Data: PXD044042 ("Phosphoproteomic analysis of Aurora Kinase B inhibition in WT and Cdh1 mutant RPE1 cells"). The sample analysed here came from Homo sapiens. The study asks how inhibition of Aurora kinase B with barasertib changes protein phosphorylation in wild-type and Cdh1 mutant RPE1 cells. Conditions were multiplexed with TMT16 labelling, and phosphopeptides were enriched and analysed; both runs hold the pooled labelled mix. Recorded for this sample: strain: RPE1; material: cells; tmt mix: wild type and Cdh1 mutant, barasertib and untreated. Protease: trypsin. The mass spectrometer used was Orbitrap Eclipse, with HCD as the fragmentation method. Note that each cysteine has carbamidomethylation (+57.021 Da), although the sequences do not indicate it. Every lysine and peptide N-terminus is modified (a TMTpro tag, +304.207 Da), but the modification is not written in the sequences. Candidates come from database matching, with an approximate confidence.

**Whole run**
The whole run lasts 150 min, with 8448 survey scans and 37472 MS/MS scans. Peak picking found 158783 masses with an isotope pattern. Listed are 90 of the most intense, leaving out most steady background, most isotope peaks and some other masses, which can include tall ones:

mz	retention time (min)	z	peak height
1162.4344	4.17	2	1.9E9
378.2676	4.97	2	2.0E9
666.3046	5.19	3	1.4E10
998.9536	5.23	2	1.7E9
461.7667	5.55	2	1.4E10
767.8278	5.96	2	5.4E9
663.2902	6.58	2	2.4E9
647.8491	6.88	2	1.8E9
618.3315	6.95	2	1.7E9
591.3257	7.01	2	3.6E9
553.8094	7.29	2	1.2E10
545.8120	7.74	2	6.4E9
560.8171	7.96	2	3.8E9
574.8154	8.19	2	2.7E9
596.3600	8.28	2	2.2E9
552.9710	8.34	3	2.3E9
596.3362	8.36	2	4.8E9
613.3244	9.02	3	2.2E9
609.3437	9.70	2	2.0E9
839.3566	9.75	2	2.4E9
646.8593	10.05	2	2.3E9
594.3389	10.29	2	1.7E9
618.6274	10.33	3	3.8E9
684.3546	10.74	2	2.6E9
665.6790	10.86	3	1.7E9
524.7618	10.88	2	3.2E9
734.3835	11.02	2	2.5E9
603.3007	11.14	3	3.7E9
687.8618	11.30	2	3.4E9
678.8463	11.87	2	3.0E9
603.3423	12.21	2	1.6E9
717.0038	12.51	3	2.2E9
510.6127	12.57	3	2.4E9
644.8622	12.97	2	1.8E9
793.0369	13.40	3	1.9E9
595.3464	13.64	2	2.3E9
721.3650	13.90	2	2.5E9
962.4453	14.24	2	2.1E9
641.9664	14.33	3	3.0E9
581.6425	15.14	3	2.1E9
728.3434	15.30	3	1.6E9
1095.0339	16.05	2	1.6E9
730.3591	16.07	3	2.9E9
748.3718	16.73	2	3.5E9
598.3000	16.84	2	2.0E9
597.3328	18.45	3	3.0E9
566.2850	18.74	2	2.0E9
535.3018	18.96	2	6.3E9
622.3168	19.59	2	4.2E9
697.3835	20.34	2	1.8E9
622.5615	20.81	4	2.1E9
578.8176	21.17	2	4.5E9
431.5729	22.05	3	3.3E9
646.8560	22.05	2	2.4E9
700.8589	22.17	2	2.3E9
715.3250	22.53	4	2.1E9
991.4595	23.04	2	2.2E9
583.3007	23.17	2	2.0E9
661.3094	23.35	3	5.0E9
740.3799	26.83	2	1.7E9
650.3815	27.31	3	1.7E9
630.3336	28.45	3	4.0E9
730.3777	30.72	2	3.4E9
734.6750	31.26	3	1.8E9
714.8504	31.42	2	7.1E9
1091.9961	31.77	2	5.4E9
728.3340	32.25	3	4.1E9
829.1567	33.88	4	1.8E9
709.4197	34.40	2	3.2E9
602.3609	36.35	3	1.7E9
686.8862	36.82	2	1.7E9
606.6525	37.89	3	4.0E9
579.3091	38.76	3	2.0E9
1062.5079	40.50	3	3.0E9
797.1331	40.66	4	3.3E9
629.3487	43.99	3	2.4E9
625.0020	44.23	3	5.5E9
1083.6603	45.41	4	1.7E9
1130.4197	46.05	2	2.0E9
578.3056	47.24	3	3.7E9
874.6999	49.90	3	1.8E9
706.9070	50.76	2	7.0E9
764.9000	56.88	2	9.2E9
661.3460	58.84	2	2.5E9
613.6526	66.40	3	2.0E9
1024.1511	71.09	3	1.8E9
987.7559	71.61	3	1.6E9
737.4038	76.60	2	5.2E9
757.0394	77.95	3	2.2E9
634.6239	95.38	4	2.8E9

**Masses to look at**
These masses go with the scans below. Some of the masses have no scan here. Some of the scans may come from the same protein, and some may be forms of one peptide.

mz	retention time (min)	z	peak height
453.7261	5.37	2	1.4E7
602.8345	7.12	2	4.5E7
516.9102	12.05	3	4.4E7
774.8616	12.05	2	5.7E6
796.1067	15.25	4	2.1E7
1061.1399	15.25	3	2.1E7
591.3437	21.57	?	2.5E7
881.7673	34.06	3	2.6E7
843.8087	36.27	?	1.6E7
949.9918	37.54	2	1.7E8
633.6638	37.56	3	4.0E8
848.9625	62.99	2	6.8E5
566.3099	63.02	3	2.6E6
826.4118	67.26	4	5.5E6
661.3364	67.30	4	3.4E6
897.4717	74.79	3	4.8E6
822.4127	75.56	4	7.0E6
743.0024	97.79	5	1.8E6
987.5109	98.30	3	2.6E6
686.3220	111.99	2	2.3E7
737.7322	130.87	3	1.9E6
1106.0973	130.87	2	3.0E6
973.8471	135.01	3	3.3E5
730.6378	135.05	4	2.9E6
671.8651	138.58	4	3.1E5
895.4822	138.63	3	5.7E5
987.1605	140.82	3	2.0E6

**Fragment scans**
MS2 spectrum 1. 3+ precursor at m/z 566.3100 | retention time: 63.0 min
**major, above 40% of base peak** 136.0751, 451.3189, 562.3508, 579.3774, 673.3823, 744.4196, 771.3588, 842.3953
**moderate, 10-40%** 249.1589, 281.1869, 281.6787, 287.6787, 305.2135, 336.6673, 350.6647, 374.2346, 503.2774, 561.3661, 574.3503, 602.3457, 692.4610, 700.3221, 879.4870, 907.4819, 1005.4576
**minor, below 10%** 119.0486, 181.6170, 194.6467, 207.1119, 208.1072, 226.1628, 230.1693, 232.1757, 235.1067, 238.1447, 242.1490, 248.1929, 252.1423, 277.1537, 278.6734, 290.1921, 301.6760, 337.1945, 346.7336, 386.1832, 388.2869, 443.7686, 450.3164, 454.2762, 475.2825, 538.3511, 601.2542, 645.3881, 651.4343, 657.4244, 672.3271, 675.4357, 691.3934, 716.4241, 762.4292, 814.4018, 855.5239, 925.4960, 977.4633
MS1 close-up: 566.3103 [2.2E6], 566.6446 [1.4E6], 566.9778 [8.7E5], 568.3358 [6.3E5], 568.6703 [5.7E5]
Assignments: 451.3189 is y1+, 226.1628 is y1++, 579.3774 is y2+, 290.1921 is y2++, 692.4610 is y3+, 346.7336 is y3++, 855.5239 is y4+, 601.2542 is b2+, 700.3221 is b3+, 771.3588 is b4+, 842.3953 is b5+, 1005.4576 is b6+, 561.3661 is y2-H2O+, 562.3508 is y2-NH3+, 281.6787 is y2-NH3++, 675.4357 is y3-NH3+, 503.2774 is b2-H3PO4+, 602.3457 is b3-H3PO4+, 673.3823 is b4-H3PO4+, 744.4196 is b5-H3PO4+, 907.4819 is b6-H3PO4+, 672.3271 is a3+, 814.4018 is a5+, 977.4633 is a6+, 207.1119 is internal AY-CO, 235.1067 is internal AY, 242.1490 is internal LQ, 249.1589 is internal YL-CO, 277.1537 is internal YL, 136.0751 is immonium Y, 305.2135 is intact tag
Peptide matches:
1. S(ph)EVAAYLQK (confidence 99%)
From: PH and SEC7 domain-containing protein 4 (PSD4, Q8NDX1)

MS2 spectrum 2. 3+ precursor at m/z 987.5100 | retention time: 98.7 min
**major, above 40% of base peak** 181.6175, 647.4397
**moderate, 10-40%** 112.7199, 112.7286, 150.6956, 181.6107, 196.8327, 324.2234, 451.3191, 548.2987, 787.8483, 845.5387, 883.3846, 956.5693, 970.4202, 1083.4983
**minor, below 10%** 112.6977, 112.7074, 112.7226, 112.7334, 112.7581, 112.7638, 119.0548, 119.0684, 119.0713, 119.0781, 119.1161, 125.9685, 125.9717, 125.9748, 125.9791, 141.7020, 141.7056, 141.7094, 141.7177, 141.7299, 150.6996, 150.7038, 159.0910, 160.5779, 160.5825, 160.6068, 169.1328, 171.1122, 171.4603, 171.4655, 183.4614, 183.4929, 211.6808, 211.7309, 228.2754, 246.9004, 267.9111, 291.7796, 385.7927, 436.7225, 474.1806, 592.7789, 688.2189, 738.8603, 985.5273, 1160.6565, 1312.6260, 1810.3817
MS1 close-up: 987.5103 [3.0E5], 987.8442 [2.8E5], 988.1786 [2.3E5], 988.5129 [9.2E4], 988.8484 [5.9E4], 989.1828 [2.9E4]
Assignments: 451.3191 is y1+, 647.4397 is y3+, 324.2234 is y3++, 845.5387 is y5+, 1160.6565 is y7+, 956.5693 is y6-H2O+, 548.2987 is b3-H3PO4+, 883.3846 is b6-H2O+, 970.4202 is b7-H2O+, 1083.4983 is b8-H2O+, 474.1806 is internal TENE, 159.0910 is immonium W
Peptide matches:
1. SSS(ph)PSASLTENELLWEPTPVK (confidence 70%)
2. SS(ph)SPSASLTENELLWEPTPVK (confidence 15%)
The doubt is over which residue is modified.
From: Isoform 3 of Histone-lysine N-methyltransferase NSD2 (NSD2, O96028-3)

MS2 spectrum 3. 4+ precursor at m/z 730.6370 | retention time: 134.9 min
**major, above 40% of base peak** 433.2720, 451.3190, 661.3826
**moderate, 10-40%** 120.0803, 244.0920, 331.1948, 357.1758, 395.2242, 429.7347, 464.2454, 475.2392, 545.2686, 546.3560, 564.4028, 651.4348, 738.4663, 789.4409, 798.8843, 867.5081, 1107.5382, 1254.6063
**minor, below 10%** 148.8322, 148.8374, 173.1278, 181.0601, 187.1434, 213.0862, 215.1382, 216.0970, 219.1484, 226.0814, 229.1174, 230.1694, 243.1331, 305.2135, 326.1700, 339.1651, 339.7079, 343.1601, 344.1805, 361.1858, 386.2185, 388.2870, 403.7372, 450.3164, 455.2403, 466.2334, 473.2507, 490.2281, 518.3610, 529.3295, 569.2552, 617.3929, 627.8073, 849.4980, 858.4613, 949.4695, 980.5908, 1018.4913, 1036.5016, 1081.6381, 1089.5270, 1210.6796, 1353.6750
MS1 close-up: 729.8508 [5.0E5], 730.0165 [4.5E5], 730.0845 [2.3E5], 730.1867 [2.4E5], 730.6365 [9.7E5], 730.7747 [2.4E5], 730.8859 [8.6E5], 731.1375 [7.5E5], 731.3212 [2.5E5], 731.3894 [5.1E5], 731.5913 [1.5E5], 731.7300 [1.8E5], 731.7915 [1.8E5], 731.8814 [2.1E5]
Assignments: 451.3190 is y1+, 564.4028 is y2+, 651.4348 is y3+, 738.4663 is y4+, 867.5081 is y5+, 980.5908 is y6+, 1081.6381 is y7+, 1210.6796 is y8+, 433.2720 is b1+, 546.3560 is b2+, 661.3826 is b3+, 789.4409 is b4+, 949.4695 is b5+, 1036.5016 is b6+, 1107.5382 is b7+, 1254.6063 is b8+, 1353.6750 is b9+, 849.4980 is y5-H2O+, 529.3295 is b2-NH3+, 1018.4913 is b6-H2O+, 1089.5270 is b7-H2O+, 518.3610 is a2+, 187.1434 is internal TI-CO, 215.1382 is internal TI, 216.0970 is internal DQ-CO, 229.1174 is internal LD, 243.1331 is internal EI, 244.0920 is internal DQ, 326.1700 is internal IET-H2O, 343.1601 is internal VNE, 344.1805 is internal IET, 357.1758 is internal LDQ, 361.1858 is internal FVN, 490.2281 is internal FVNE, 120.0803 is immonium F, 305.2135 is intact tag
Peptide matches:
1. QLDQCSAFVNEIETIESSLK (confidence 99%)
From: Utrophin (UTRN, P46939)

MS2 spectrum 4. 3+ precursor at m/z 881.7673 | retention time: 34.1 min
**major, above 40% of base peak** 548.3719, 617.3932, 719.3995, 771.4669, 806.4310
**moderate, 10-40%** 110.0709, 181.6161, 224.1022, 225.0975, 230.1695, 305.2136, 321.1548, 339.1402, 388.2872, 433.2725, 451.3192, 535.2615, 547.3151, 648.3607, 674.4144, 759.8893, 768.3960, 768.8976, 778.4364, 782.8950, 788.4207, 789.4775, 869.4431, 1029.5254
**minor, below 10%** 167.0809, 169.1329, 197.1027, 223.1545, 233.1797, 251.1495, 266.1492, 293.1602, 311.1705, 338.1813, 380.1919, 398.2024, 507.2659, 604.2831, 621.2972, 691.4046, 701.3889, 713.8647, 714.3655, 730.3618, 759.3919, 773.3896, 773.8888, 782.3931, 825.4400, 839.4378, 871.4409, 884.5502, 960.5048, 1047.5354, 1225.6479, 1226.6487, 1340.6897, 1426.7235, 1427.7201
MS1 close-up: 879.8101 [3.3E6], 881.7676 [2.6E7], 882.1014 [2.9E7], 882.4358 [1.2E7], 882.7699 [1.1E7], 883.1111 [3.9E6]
Assignments: 451.3192 is y1+, 548.3719 is y2+, 869.4431 is y5+, 433.2725 is b1+, 547.3151 is b2+, 648.3607 is b3+, 719.3995 is b4+, 806.4310 is b5+, 960.5048 is b7+, 1047.5354 is b8+, 617.3932 is y3-H3PO4+, 674.4144 is y4-H3PO4+, 771.4669 is y5-H3PO4+, 884.5502 is y6-H3PO4+, 701.3889 is b4-H2O+, 788.4207 is b5-H2O+, 1029.5254 is b8-H2O+, 1225.6479 is b10-H2O+, 1426.7235 is b12-H3PO4+, 782.3931 is b13-H3PO4++, 691.4046 is a4+, 778.4364 is a5+, 223.1545 is internal HL-CO, 251.1495 is internal HL, 311.1705 is internal PVN, 398.2024 is internal SPVN, 110.0709 is immonium H, 305.2136 is intact tag, 782.8950 is b13-H3PO4++ iso1, 1226.6487 is b10-H2O+ iso1, 1427.7201 is b12-H3PO4+ iso1
Peptide matches:
1. QNTASPGSPVNS(ph)HLPGS(ph)PK (confidence 80%)
2. QNTASPGS(ph)PVNSHLPGS(ph)PK (confidence 20%)
The doubt is over which residue is modified.
From: PH and SEC7 domain-containing protein 4 (PSD4, Q8NDX1)

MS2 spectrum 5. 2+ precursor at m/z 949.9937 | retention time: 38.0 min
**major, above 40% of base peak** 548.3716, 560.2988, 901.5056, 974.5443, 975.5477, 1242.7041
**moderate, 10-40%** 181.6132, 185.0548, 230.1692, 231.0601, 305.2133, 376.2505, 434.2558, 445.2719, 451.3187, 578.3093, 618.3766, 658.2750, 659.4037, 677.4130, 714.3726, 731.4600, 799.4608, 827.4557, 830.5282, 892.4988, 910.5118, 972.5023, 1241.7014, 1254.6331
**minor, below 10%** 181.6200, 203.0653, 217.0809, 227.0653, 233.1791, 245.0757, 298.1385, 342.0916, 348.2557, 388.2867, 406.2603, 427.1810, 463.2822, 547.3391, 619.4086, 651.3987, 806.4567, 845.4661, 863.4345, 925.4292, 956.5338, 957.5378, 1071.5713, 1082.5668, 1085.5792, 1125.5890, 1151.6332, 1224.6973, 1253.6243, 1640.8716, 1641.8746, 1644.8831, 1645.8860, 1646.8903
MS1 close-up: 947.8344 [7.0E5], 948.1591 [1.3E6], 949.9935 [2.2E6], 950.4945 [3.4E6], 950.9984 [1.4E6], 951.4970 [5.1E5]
Assignments: 451.3187 is y1+, 548.3716 is y2+, 677.4130 is y3+, 806.4567 is y4+, 974.5443 is y6+, 1241.7014 is y9+, 376.2505 is b1+, 658.2750 is b3+, 925.4292 is b6+, 659.4037 is y3-H2O+, 956.5338 is y6-H2O+, 445.2719 is b2-H3PO4+, 560.2988 is b3-H3PO4+, 714.3726 is b5-H3PO4+, 827.4557 is b6-H3PO4+, 1253.6243 is b10-H3PO4+, 348.2557 is a1+, 298.1385 is internal PAE, 427.1810 is internal PAEE, 305.2133 is intact tag, 975.5477 is y6+ iso1
Peptide matches:
1. AS(ph)DPGLPAEEPK (confidence 99%)
From: Multifunctional protein CAD (CAD, P27708)

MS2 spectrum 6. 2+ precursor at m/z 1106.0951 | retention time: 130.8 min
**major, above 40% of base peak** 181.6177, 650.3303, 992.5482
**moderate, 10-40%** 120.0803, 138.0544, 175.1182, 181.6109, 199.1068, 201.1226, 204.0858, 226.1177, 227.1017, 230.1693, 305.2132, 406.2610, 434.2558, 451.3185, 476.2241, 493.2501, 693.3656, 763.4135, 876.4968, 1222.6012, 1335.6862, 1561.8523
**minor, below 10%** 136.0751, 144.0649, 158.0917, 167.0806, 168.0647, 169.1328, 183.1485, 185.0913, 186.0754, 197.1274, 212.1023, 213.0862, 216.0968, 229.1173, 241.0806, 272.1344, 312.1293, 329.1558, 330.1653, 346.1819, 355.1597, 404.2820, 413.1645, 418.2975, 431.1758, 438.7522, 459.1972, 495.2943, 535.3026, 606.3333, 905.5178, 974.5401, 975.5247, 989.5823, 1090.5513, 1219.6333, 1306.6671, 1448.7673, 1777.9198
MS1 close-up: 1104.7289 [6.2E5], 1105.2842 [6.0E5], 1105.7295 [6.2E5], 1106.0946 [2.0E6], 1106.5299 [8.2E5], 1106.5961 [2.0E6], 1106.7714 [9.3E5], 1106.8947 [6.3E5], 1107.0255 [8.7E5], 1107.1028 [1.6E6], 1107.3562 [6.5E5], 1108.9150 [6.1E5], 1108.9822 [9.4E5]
Assignments: 175.1182 is y1+, 346.1819 is y3+, 493.2501 is y4+, 606.3333 is y5+, 693.3656 is y6+, 905.5178 is y8+, 992.5482 is y9+, 1222.6012 is y11+, 1335.6862 is y12+, 1448.7673 is y13+, 1561.8523 is y14+, 1777.9198 is y16+, 434.2558 is b1+, 535.3026 is b2+, 650.3303 is b3+, 763.4135 is b4+, 876.4968 is b5+, 989.5823 is b6+, 1219.6333 is b8+, 1306.6671 is b9+, 158.0917 is y1-NH3+, 272.1344 is y2-NH3+, 329.1558 is y3-NH3+, 476.2241 is y4-NH3+, 974.5401 is y9-H2O+, 975.5247 is y9-NH3+, 1090.5513 is y10-NH3+, 406.2610 is a1+, 201.1226 is internal SL, 229.1173 is internal DL, 330.1653 is internal TDL, 431.1758 is internal LDDS, 120.0803 is immonium F, 305.2132 is intact tag
Peptide matches:
1. ETDLLLDDSLVSIFGNR (confidence 99%)
From: Peroxiredoxin-5, mitochondrial (PRDX5, P30044)

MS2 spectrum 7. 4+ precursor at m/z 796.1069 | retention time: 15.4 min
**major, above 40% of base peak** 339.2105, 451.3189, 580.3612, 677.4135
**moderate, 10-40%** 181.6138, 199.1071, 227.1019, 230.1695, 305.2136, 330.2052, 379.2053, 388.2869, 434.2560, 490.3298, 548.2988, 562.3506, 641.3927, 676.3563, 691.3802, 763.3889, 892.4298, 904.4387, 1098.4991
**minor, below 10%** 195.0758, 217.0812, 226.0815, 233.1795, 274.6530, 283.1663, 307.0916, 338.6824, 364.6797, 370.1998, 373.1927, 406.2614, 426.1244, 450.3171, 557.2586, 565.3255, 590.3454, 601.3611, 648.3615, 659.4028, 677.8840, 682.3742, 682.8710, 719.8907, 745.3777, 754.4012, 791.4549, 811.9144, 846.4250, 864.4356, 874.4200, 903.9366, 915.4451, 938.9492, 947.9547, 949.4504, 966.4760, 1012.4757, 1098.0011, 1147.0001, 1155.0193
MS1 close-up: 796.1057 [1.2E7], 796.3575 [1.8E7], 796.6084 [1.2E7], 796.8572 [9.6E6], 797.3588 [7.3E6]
Assignments: 451.3189 is y1+, 580.3612 is y2+, 677.4135 is y3+, 339.2105 is y3++, 791.4549 is y4+, 434.2560 is b1+, 548.2988 is b2+, 676.3563 is b3+, 763.3889 is b4+, 892.4298 is b5+, 949.4504 is b6+, 691.3802 is b7++, 719.8907 is b8++, 562.3506 is y2-H2O+, 659.4028 is y3-H2O+, 330.2052 is y3-H2O++, 745.3777 is b4-H2O+, 874.4200 is b5-H2O+, 682.3742 is b7-H2O++, 682.8710 is b7-NH3++, 754.4012 is b9-H3PO4++, 811.9144 is b10-H3PO4++, 406.2614 is a1+, 648.3615 is a3+, 864.4356 is a5+, 199.1071 is internal PE-CO, 217.0812 is internal SE, 227.1019 is internal PE, 490.3298 is internal GK, 305.2136 is intact tag
Peptide matches:
1. ENQSEGKGS(ph)DSDS(ph)EGDNPEK (confidence 60%)
2. ENQSEGKGS(ph)DS(ph)DSEGDNPEK (confidence 40%)
The doubt is over which residue is modified.
From: Vacuolar protein sorting-associated protein 4A (VPS4A, Q9UN37)

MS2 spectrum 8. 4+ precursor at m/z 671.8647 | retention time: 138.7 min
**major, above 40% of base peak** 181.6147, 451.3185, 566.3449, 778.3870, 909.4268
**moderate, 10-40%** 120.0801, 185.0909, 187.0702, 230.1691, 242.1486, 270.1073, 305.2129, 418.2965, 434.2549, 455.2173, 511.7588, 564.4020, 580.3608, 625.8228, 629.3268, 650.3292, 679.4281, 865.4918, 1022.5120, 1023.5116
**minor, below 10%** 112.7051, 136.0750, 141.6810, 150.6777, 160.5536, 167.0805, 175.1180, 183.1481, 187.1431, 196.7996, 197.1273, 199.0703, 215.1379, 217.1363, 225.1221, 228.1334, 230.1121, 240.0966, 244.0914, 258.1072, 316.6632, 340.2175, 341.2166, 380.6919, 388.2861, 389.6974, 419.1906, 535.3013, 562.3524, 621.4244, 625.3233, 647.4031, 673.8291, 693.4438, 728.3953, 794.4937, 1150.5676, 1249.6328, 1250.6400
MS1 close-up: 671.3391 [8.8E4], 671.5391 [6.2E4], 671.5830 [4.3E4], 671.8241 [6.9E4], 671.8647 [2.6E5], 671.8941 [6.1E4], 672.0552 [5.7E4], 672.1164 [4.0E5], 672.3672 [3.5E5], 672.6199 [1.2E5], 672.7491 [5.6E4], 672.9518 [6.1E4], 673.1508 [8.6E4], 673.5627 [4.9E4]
Assignments: 451.3185 is y1+, 566.3449 is y2+, 679.4281 is y3+, 340.2175 is y3++, 865.4918 is y5+, 434.2549 is b1+, 535.3013 is b2+, 650.3292 is b3+, 778.3870 is b4+, 909.4268 is b5+, 1022.5120 is b6+, 1150.5676 is b7+, 1249.6328 is b8+, 187.0702 is internal GE, 228.1334 is internal QV, 230.1121 is internal QE-CO, 240.0966 is internal QE-H2O, 242.1486 is internal LQ, 244.0914 is internal DQ, 258.1072 is internal QE, 341.2166 is internal LQV, 305.2129 is intact tag, 1023.5116 is b6+ iso1, 1250.6400 is b8+ iso1
Peptide matches:
1. ETDQMLQVLQESLGELDK (confidence 99%)
From: Utrophin (UTRN, P46939)

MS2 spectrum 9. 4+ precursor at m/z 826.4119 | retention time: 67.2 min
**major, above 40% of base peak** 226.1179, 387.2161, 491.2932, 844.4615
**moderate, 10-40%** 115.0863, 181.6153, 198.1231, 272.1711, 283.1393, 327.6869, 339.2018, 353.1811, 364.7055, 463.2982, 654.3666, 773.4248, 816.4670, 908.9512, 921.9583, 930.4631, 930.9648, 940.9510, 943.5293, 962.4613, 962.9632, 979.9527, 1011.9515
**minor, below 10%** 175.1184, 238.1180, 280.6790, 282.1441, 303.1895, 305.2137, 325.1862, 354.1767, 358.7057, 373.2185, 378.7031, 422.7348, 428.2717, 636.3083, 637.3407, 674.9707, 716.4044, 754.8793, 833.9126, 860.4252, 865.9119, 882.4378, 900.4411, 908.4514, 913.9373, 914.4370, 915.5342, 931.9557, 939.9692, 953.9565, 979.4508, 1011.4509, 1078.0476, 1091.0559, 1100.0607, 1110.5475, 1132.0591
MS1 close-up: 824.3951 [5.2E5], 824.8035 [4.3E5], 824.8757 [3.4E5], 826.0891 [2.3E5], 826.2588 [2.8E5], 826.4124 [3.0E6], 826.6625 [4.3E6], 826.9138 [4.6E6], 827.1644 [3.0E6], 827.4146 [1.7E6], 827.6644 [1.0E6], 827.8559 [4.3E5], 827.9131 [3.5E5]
Assignments: 175.1184 is y1+, 272.1711 is y2+, 428.2717 is y3+, 654.3666 is y5+, 327.6869 is y5++, 1011.4509 is y18++, 491.2932 is b1+, 716.4044 is b3+, 773.4248 is b4+, 844.4615 is b5+, 943.5293 is b6+, 637.3407 is y5-NH3+, 913.9373 is y17-H3PO4++, 962.4613 is y18-H3PO4++, 979.4508 is y18-CH4SO++, 463.2982 is a1+, 816.4670 is a5+, 915.5342 is a6+, 282.1441 is internal PPS, 283.1393 is internal PQG, 325.1862 is internal VPQ, 339.2018 is internal PQL, 353.1811 is internal PPSA, 354.1767 is internal PQGA, 305.2137 is intact tag, 914.4370 is y17-H3PO4++ iso1, 1011.9515 is y18++ iso1
Peptide matches:
1. WPQGAVPQLPPSAPATSEM(ox)TTT(ph)PERPR (confidence 35%)
2. WPQGAVPQLPPSAPATS(ph)EM(ox)TTTPERPR (confidence 15%)
3. WPQGAVPQLPPS(ph)APATSEM(ox)TTTPERPR (confidence 15%)
4. WPQGAVPQLPPSAPAT(ph)SEM(ox)TTTPERPR (confidence 10%)
The doubt is over which residue is modified.
From: Multifunctional protein CAD (CAD, P27708), if the peptide is right

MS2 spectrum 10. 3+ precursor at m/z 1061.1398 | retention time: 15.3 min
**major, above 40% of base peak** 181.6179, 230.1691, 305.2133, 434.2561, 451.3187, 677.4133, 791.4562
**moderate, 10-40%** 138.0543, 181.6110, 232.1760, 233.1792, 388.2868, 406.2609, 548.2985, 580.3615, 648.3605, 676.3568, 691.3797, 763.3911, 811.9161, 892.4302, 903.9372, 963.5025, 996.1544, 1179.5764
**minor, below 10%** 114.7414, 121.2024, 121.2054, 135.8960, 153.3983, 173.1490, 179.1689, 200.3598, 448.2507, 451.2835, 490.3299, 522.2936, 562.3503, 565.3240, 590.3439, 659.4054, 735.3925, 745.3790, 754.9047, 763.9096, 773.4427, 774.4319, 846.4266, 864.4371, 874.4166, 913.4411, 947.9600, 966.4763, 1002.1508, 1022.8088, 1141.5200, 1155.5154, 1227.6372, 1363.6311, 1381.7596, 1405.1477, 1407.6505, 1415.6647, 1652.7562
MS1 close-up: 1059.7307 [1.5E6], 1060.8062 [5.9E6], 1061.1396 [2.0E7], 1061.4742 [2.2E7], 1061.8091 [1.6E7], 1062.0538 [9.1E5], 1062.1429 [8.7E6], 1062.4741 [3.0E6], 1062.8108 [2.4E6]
Assignments: 451.3187 is y1+, 580.3615 is y2+, 677.4133 is y3+, 791.4562 is y4+, 963.5025 is y6+, 1179.5764 is y8+, 434.2561 is b1+, 548.2985 is b2+, 676.3568 is b3+, 763.3911 is b4+, 892.4302 is b5+, 1381.7596 is b7+, 691.3797 is b7++, 562.3503 is y2-H2O+, 659.4054 is y3-H2O+, 773.4427 is y4-H2O+, 774.4319 is y4-NH3+, 1363.6311 is y10-H3PO4+, 745.3790 is b4-H2O+, 874.4166 is b5-H2O+, 811.9161 is b10-H3PO4++, 406.2609 is a1+, 648.3605 is a3+, 735.3925 is a4+, 864.4371 is a5+, 490.3299 is internal GK, 305.2133 is intact tag
Peptide matches:
1. ENQSEGKGS(ph)DS(ph)DSEGDNPEK (confidence 95%)
2. ENQSEGKGS(ph)DSDS(ph)EGDNPEK (confidence 5%)
The doubt is over which residue is modified.
From: Vacuolar protein sorting-associated protein 4A (VPS4A, Q9UN37)

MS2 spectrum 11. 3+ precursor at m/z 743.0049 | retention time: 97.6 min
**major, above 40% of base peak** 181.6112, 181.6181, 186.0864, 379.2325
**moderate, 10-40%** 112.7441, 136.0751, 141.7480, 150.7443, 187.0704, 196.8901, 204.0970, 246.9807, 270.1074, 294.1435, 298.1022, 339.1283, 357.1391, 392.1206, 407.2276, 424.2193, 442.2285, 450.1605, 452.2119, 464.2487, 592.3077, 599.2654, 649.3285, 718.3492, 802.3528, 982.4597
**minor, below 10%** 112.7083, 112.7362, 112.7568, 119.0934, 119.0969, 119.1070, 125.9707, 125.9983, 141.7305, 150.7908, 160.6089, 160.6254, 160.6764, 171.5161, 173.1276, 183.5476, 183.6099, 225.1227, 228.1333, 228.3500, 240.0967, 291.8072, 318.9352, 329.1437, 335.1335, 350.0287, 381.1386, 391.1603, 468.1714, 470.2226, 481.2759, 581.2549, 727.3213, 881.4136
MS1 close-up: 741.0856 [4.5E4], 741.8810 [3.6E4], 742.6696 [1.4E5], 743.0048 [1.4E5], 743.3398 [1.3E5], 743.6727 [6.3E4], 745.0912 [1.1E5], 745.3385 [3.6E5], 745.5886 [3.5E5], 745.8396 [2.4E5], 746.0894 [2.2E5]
Assignments: none made
Peptide matches: unidentified

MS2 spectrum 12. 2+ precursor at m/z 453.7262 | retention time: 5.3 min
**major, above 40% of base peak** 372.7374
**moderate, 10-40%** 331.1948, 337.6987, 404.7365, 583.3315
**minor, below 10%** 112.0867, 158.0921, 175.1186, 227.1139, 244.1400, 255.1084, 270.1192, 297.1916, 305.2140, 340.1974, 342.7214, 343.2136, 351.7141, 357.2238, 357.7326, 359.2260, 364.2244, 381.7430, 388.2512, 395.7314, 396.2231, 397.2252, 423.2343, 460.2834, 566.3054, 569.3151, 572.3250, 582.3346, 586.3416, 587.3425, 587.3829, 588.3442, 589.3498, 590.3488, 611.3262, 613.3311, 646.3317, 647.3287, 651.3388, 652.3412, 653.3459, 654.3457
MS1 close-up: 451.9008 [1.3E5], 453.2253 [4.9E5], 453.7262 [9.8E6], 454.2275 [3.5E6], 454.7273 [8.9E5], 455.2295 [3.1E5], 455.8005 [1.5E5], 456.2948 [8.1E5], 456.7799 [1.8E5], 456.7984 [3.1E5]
Assignments: none made
Peptide matches: no reliable match

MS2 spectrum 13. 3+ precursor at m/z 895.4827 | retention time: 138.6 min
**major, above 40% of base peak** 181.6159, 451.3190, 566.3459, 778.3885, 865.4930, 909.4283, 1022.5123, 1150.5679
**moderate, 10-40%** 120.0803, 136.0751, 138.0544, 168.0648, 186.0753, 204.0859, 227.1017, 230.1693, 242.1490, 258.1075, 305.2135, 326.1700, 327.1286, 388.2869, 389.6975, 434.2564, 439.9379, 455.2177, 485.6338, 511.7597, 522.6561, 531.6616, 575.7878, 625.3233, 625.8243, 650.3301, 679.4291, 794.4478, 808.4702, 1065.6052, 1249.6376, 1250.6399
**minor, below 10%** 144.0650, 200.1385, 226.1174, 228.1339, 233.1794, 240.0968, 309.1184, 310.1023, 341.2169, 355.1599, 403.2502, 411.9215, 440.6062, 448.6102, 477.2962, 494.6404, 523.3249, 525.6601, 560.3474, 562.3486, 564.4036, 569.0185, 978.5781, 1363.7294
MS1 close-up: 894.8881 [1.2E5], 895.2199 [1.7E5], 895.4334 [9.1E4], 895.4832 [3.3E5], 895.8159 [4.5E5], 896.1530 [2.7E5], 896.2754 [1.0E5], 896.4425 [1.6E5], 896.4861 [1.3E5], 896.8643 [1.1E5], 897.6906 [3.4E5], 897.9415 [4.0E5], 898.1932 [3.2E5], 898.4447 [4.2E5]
The same neutral mass as scan 8, in a different charge state and at about the same time. Shared peaks include that scan's b5+, b6+, b7+, b8+, y1+, y2+, y3+ and y5+.
Assignments: 451.3190 is y1+, 566.3459 is y2+, 679.4291 is y3+, 808.4702 is y4+, 865.4930 is y5+, 978.5781 is y6+, 1065.6052 is y7+, 434.2564 is b1+, 650.3301 is b3+, 778.3885 is b4+, 909.4283 is b5+, 1022.5123 is b6+, 1150.5679 is b7+, 1249.6376 is b8+, 200.1385 is internal QV-CO, 228.1339 is internal QV, 240.0968 is internal QE-H2O, 242.1490 is internal LQ, 258.1075 is internal QE, 341.2169 is internal LQV, 305.2135 is intact tag, 1250.6399 is b8+ iso1
Peptide matches:
1. ETDQMLQVLQESLGELDK (confidence 99%)
From: Utrophin (UTRN, P46939)

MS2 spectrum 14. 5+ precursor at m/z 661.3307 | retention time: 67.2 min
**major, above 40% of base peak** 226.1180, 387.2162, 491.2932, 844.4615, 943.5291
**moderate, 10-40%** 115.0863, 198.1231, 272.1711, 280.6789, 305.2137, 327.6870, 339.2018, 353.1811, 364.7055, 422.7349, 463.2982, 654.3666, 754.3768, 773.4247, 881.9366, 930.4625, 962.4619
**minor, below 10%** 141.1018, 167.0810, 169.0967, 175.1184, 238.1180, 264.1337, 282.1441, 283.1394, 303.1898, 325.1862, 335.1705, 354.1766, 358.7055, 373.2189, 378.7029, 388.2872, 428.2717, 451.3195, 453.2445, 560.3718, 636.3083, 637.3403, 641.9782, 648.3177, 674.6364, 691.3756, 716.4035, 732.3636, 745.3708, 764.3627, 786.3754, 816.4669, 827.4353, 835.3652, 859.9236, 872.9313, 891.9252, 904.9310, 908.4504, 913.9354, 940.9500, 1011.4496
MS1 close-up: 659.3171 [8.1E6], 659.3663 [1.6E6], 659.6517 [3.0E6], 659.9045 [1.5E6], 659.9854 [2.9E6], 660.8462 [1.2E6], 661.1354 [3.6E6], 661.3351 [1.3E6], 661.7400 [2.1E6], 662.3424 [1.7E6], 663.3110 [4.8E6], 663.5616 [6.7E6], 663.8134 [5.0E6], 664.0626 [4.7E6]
Assignments: 175.1184 is y1+, 272.1711 is y2+, 428.2717 is y3+, 654.3666 is y5+, 327.6870 is y5++, 835.3652 is y14++, 1011.4496 is y18++, 674.6364 is y18+++, 491.2932 is b1+, 716.4035 is b3+, 773.4247 is b4+, 844.4615 is b5+, 943.5291 is b6+, 637.3403 is y5-NH3+, 786.3754 is y14-H3PO4++, 913.9354 is y17-H3PO4++, 962.4619 is y18-H3PO4++, 827.4353 is b5-NH3+, 463.2982 is a1+, 816.4669 is a5+, 141.1018 is internal AP-CO, 169.0967 is internal AP, 198.1231 is internal PQ-CO, 226.1180 is internal PQ, 264.1337 is internal PPS-H2O, 282.1441 is internal PPS, 283.1394 is internal PQG, 325.1862 is internal VPQ, 339.2018 is internal PQL, 353.1811 is internal PPSA, 354.1766 is internal PQGA, 453.2445 is internal PQGAV, 305.2137 is intact tag
Peptide matches:
1. WPQGAVPQLPPSAPATS(ph)EM(ox)TTTPERPR (confidence 30%)
2. WPQGAVPQLPPSAPAT(ph)SEM(ox)TTTPERPR (confidence 15%)
3. WPQGAVPQLPPSAPATSEM(ox)TTT(ph)PERPR (confidence 15%)
4. WPQGAVPQLPPSAPATSEM(ox)T(ph)TTPERPR (confidence 10%)
The doubt is over which residue is modified.
From: Multifunctional protein CAD (CAD, P27708), if the peptide is right

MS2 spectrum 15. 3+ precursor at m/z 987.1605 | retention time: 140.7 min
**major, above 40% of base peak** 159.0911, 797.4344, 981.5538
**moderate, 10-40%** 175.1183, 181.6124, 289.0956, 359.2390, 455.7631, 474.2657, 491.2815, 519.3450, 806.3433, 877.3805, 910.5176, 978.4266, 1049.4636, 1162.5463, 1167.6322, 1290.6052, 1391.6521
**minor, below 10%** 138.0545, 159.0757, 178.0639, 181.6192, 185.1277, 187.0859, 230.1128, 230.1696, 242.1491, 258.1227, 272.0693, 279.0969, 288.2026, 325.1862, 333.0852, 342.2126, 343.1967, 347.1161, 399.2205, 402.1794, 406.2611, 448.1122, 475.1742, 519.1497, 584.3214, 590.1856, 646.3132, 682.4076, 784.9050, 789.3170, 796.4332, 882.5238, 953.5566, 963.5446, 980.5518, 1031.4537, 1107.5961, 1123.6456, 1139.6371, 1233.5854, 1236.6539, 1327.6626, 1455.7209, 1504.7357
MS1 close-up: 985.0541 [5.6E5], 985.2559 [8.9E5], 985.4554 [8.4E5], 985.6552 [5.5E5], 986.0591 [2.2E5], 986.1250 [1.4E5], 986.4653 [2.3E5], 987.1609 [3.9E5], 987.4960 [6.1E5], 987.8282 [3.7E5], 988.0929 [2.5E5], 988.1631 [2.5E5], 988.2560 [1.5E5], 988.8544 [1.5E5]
Assignments: 175.1183 is y1+, 288.2026 is y2+, 359.2390 is y3+, 474.2657 is y4+, 646.3132 is y6+, 806.3433 is y7+, 877.3805 is y8+, 978.4266 is y9+, 1049.4636 is y10+, 1162.5463 is y11+, 1233.5854 is y12+, 1290.6052 is y13+, 1391.6521 is y14+, 1504.7357 is y15+, 406.2611 is b1+, 519.3450 is b2+, 682.4076 is b3+, 797.4344 is b4+, 910.5176 is b5+, 981.5538 is b6+, 1167.6322 is b7+, 1327.6626 is b8+, 1455.7209 is b9+, 342.2126 is y3-NH3+, 789.3170 is y7-NH3+, 1031.4537 is y10-H2O+, 963.5446 is b6-H2O+, 882.5238 is a5+, 953.5566 is a6+, 1139.6371 is a7+, 159.0757 is internal TG, 185.1277 is internal IA, 230.1128 is internal TGA, 242.1491 is internal QL, 258.1227 is internal AW, 279.0969 is internal YD, 289.0956 is internal CQ, 325.1862 is internal QLT-H2O, 333.0852 is internal CGD, 343.1967 is internal QLT, 347.1161 is internal WC, 402.1794 is internal CQL, 448.1122 is internal CGDD, 475.1742 is internal WCQ, 159.0911 is immonium W
Peptide matches:
1. TIYDIAWCQLTGALATACGDDAIR (confidence 99%)
From: Probable cytosolic iron-sulfur protein assembly protein CIAO1 (CIAO1, O76071)

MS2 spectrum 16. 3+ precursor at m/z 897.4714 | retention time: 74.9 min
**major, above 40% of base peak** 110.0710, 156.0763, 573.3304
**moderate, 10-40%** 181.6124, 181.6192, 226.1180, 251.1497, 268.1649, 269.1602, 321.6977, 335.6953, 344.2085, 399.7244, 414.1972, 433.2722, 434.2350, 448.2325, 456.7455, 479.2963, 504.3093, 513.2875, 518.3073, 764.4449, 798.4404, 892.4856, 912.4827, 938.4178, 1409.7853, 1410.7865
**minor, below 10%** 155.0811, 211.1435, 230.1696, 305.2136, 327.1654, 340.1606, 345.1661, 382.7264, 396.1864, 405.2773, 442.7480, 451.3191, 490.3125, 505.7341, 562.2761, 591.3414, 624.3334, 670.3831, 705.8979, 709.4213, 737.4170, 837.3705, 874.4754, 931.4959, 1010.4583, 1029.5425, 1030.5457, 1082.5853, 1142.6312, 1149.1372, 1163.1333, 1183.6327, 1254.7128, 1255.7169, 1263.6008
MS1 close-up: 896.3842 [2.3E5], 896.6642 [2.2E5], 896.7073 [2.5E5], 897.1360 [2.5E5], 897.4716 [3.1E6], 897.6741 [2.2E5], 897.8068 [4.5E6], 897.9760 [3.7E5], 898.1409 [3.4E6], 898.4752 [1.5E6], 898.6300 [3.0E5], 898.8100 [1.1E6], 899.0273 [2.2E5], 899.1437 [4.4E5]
Assignments: 156.0763 is y1+, 269.1602 is y2+, 479.2963 is y4+, 892.4856 is y8+, 1029.5425 is y9+, 1142.6312 is y10+, 1255.7169 is y11+, 1409.7853 is y13+, 433.2722 is b1+, 504.3093 is b2+, 1010.4583 is b6+, 251.1497 is y2-H2O+, 874.4754 is y8-H2O+, 573.3304 is b3-H3PO4+, 670.3831 is b4-H3PO4+, 798.4404 is b5-H3PO4+, 912.4827 is b6-H3PO4+, 1082.5853 is b8-H3PO4+, 1183.6327 is b9-H3PO4+, 1263.6008 is b9-H2O+, 405.2773 is a1+, 155.0811 is internal PG, 211.1435 is internal PL, 226.1180 is internal PQ, 268.1649 is internal PGL, 327.1654 is internal PQT, 340.1606 is internal PQN, 414.1972 is internal PQTS, 518.3073 is internal PGLLH, 624.3334 is internal PQTSPL, 110.0710 is immonium H, 305.2136 is intact tag, 1030.5457 is y9+ iso1, 1410.7865 is y13+ iso1
Peptide matches:
1. QAS(ph)PQNLGTPGLLHPQTSPLLH (confidence 99%)
From: Multifunctional protein CAD (CAD, P27708)

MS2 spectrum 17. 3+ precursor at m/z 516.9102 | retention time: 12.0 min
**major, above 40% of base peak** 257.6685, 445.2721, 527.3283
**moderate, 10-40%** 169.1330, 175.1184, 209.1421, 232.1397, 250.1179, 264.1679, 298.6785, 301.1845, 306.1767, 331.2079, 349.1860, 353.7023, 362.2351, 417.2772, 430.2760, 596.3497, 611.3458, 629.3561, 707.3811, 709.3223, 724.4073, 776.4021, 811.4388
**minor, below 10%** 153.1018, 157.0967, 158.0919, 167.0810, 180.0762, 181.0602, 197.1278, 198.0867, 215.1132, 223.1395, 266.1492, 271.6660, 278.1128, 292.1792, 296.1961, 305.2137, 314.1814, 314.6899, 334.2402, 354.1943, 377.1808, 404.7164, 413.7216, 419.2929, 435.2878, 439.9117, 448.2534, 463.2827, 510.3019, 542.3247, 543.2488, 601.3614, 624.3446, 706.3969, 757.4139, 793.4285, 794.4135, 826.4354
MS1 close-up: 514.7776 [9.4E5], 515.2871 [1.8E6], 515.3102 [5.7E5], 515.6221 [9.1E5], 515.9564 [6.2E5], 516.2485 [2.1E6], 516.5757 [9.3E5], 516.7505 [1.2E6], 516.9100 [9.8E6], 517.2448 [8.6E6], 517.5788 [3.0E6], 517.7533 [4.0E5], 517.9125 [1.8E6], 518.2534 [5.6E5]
Assignments: 175.1184 is y1+, 232.1397 is y2+, 331.2079 is y3+, 430.2760 is y4+, 527.3283 is y5+, 264.1679 is y5++, 362.2351 is b1+, 543.2488 is b2+, 158.0919 is y1-NH3+, 215.1132 is y2-NH3+, 314.1814 is y3-NH3+, 510.3019 is y5-NH3+, 596.3497 is y6-H3PO4+, 298.6785 is y6-H3PO4++, 724.4073 is y7-H3PO4+, 811.4388 is y8-H3PO4+, 445.2721 is b2-H3PO4+, 542.3247 is b3-H3PO4+, 629.3561 is b4-H3PO4+, 709.3223 is b4-H2O+, 757.4139 is b5-H3PO4+, 334.2402 is a1+, 157.0967 is internal VG, 169.1330 is internal PV-CO, 197.1278 is internal PV, 296.1961 is internal PVV, 305.2137 is intact tag
Peptide matches:
1. GT(ph)PSQS(ph)PVVGR (confidence 99%)
From: Arf-GAP domain and FG repeat-containing protein 1 (AGFG1, P52594)

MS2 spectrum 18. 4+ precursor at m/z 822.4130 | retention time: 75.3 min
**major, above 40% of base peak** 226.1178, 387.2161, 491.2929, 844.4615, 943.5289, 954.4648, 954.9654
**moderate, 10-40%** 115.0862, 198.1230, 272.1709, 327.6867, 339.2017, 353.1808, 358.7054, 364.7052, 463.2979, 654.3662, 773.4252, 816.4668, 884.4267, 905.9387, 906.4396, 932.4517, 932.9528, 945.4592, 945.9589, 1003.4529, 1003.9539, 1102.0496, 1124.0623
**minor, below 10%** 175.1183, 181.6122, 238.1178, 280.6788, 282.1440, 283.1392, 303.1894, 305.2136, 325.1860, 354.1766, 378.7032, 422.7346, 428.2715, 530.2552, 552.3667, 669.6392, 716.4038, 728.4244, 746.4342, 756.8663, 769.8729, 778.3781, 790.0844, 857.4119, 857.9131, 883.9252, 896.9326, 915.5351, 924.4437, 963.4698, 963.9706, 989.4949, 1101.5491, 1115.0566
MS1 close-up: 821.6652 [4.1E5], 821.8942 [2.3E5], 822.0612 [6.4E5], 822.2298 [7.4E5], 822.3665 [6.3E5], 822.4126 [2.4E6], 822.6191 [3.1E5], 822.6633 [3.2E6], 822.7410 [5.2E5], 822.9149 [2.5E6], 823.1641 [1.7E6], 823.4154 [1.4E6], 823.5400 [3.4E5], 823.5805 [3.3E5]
Assignments: 175.1183 is y1+, 272.1709 is y2+, 428.2715 is y3+, 654.3662 is y5+, 327.6867 is y5++, 1003.4529 is y18++, 491.2929 is b1+, 716.4038 is b3+, 773.4252 is b4+, 844.4615 is b5+, 943.5289 is b6+, 778.3781 is y14-H3PO4++, 857.4119 is y16-H3PO4++, 905.9387 is y17-H3PO4++, 954.4648 is y18-H3PO4++, 463.2979 is a1+, 816.4668 is a5+, 915.5351 is a6+, 282.1440 is internal PPS, 283.1392 is internal PQG, 325.1860 is internal VPQ, 339.2017 is internal PQL, 353.1808 is internal PPSA, 354.1766 is internal PQGA, 305.2136 is intact tag, 857.9131 is y16-H3PO4++ iso1, 906.4396 is y17-H3PO4++ iso1, 954.9654 is y18-H3PO4++ iso1, 1003.9539 is y18++ iso1
Peptide matches:
1. WPQGAVPQLPPSAPATSEMTTT(ph)PERPR (confidence 35%)
2. WPQGAVPQLPPSAPATS(ph)EMTTTPERPR (confidence 25%)
3. WPQGAVPQLPPSAPAT(ph)SEMTTTPERPR (confidence 15%)
4. WPQGAVPQLPPSAPATSEMTT(ph)TPERPR (confidence 10%)
The doubt is over which residue is modified.
From: Multifunctional protein CAD (CAD, P27708)

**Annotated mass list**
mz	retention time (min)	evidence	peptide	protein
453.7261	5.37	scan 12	unknown	-
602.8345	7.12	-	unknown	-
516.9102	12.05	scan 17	GT(ph)PSQS(ph)PVVGR	AGFG1
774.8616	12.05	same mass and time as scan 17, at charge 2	GT(ph)PSQS(ph)PVVGR	AGFG1
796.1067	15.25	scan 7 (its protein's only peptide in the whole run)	ENQSEGKGS(ph)DSDS(ph)EGDNPEK (site uncertain)	VPS4A (rests on one peptide)
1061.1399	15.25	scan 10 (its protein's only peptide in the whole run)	ENQSEGKGS(ph)DS(ph)DSEGDNPEK (site uncertain)	VPS4A (rests on one peptide)
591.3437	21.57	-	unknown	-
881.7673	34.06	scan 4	QNTASPGSPVNS(ph)HLPGS(ph)PK (site uncertain)	PSD4
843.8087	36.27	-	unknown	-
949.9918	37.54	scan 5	AS(ph)DPGLPAEEPK	CAD
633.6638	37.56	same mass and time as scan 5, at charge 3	AS(ph)DPGLPAEEPK	CAD
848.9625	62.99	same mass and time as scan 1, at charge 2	S(ph)EVAAYLQK	PSD4
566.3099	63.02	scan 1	S(ph)EVAAYLQK	PSD4
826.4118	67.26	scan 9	WPQGAVPQLPPSAPATSEM(ox)TTT(ph)PERPR (only a guess)	CAD, if the peptide is right
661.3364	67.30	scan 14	WPQGAVPQLPPSAPATS(ph)EM(ox)TTTPERPR (only a guess)	CAD, if the peptide is right
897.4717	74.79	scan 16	QAS(ph)PQNLGTPGLLHPQTSPLLH	CAD
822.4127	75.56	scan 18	WPQGAVPQLPPSAPATSEMTTT(ph)PERPR (site uncertain)	CAD
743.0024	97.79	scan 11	unknown	-
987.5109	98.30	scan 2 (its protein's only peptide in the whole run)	SSS(ph)PSASLTENELLWEPTPVK (site uncertain)	NSD2 (rests on one peptide)
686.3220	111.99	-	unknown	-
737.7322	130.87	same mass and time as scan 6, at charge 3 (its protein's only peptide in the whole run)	ETDLLLDDSLVSIFGNR	PRDX5 (rests on one peptide)
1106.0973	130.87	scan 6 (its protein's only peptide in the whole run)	ETDLLLDDSLVSIFGNR	PRDX5 (rests on one peptide)
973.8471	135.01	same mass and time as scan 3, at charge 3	QLDQCSAFVNEIETIESSLK	UTRN
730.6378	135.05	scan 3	QLDQCSAFVNEIETIESSLK	UTRN
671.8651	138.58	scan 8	ETDQMLQVLQESLGELDK	UTRN
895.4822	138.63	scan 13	ETDQMLQVLQESLGELDK	UTRN
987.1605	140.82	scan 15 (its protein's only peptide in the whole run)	TIYDIAWCQLTGALATACGDDAIR	CIAO1 (rests on one peptide)

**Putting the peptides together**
- Scans 1 and 4: 2 peptides of PH and SEC7 domain-containing protein 4 (PSD4, Q8NDX1). These scans cover residues 127-145 and 604-612 of its 1056 residues.
- Scans 3, 8 and 13: 2 peptides of Utrophin (UTRN, P46939). These scans cover residues 1055-1074 and 1341-1358 of its 3433 residues.
- Scans 5, 16 and 18: 3 peptides of Multifunctional protein CAD (CAD, P27708). These scans cover residues 1812-1838, 1858-1869 and 1898-1919 of its 2225 residues. Scans 9 and 14 may belong here too.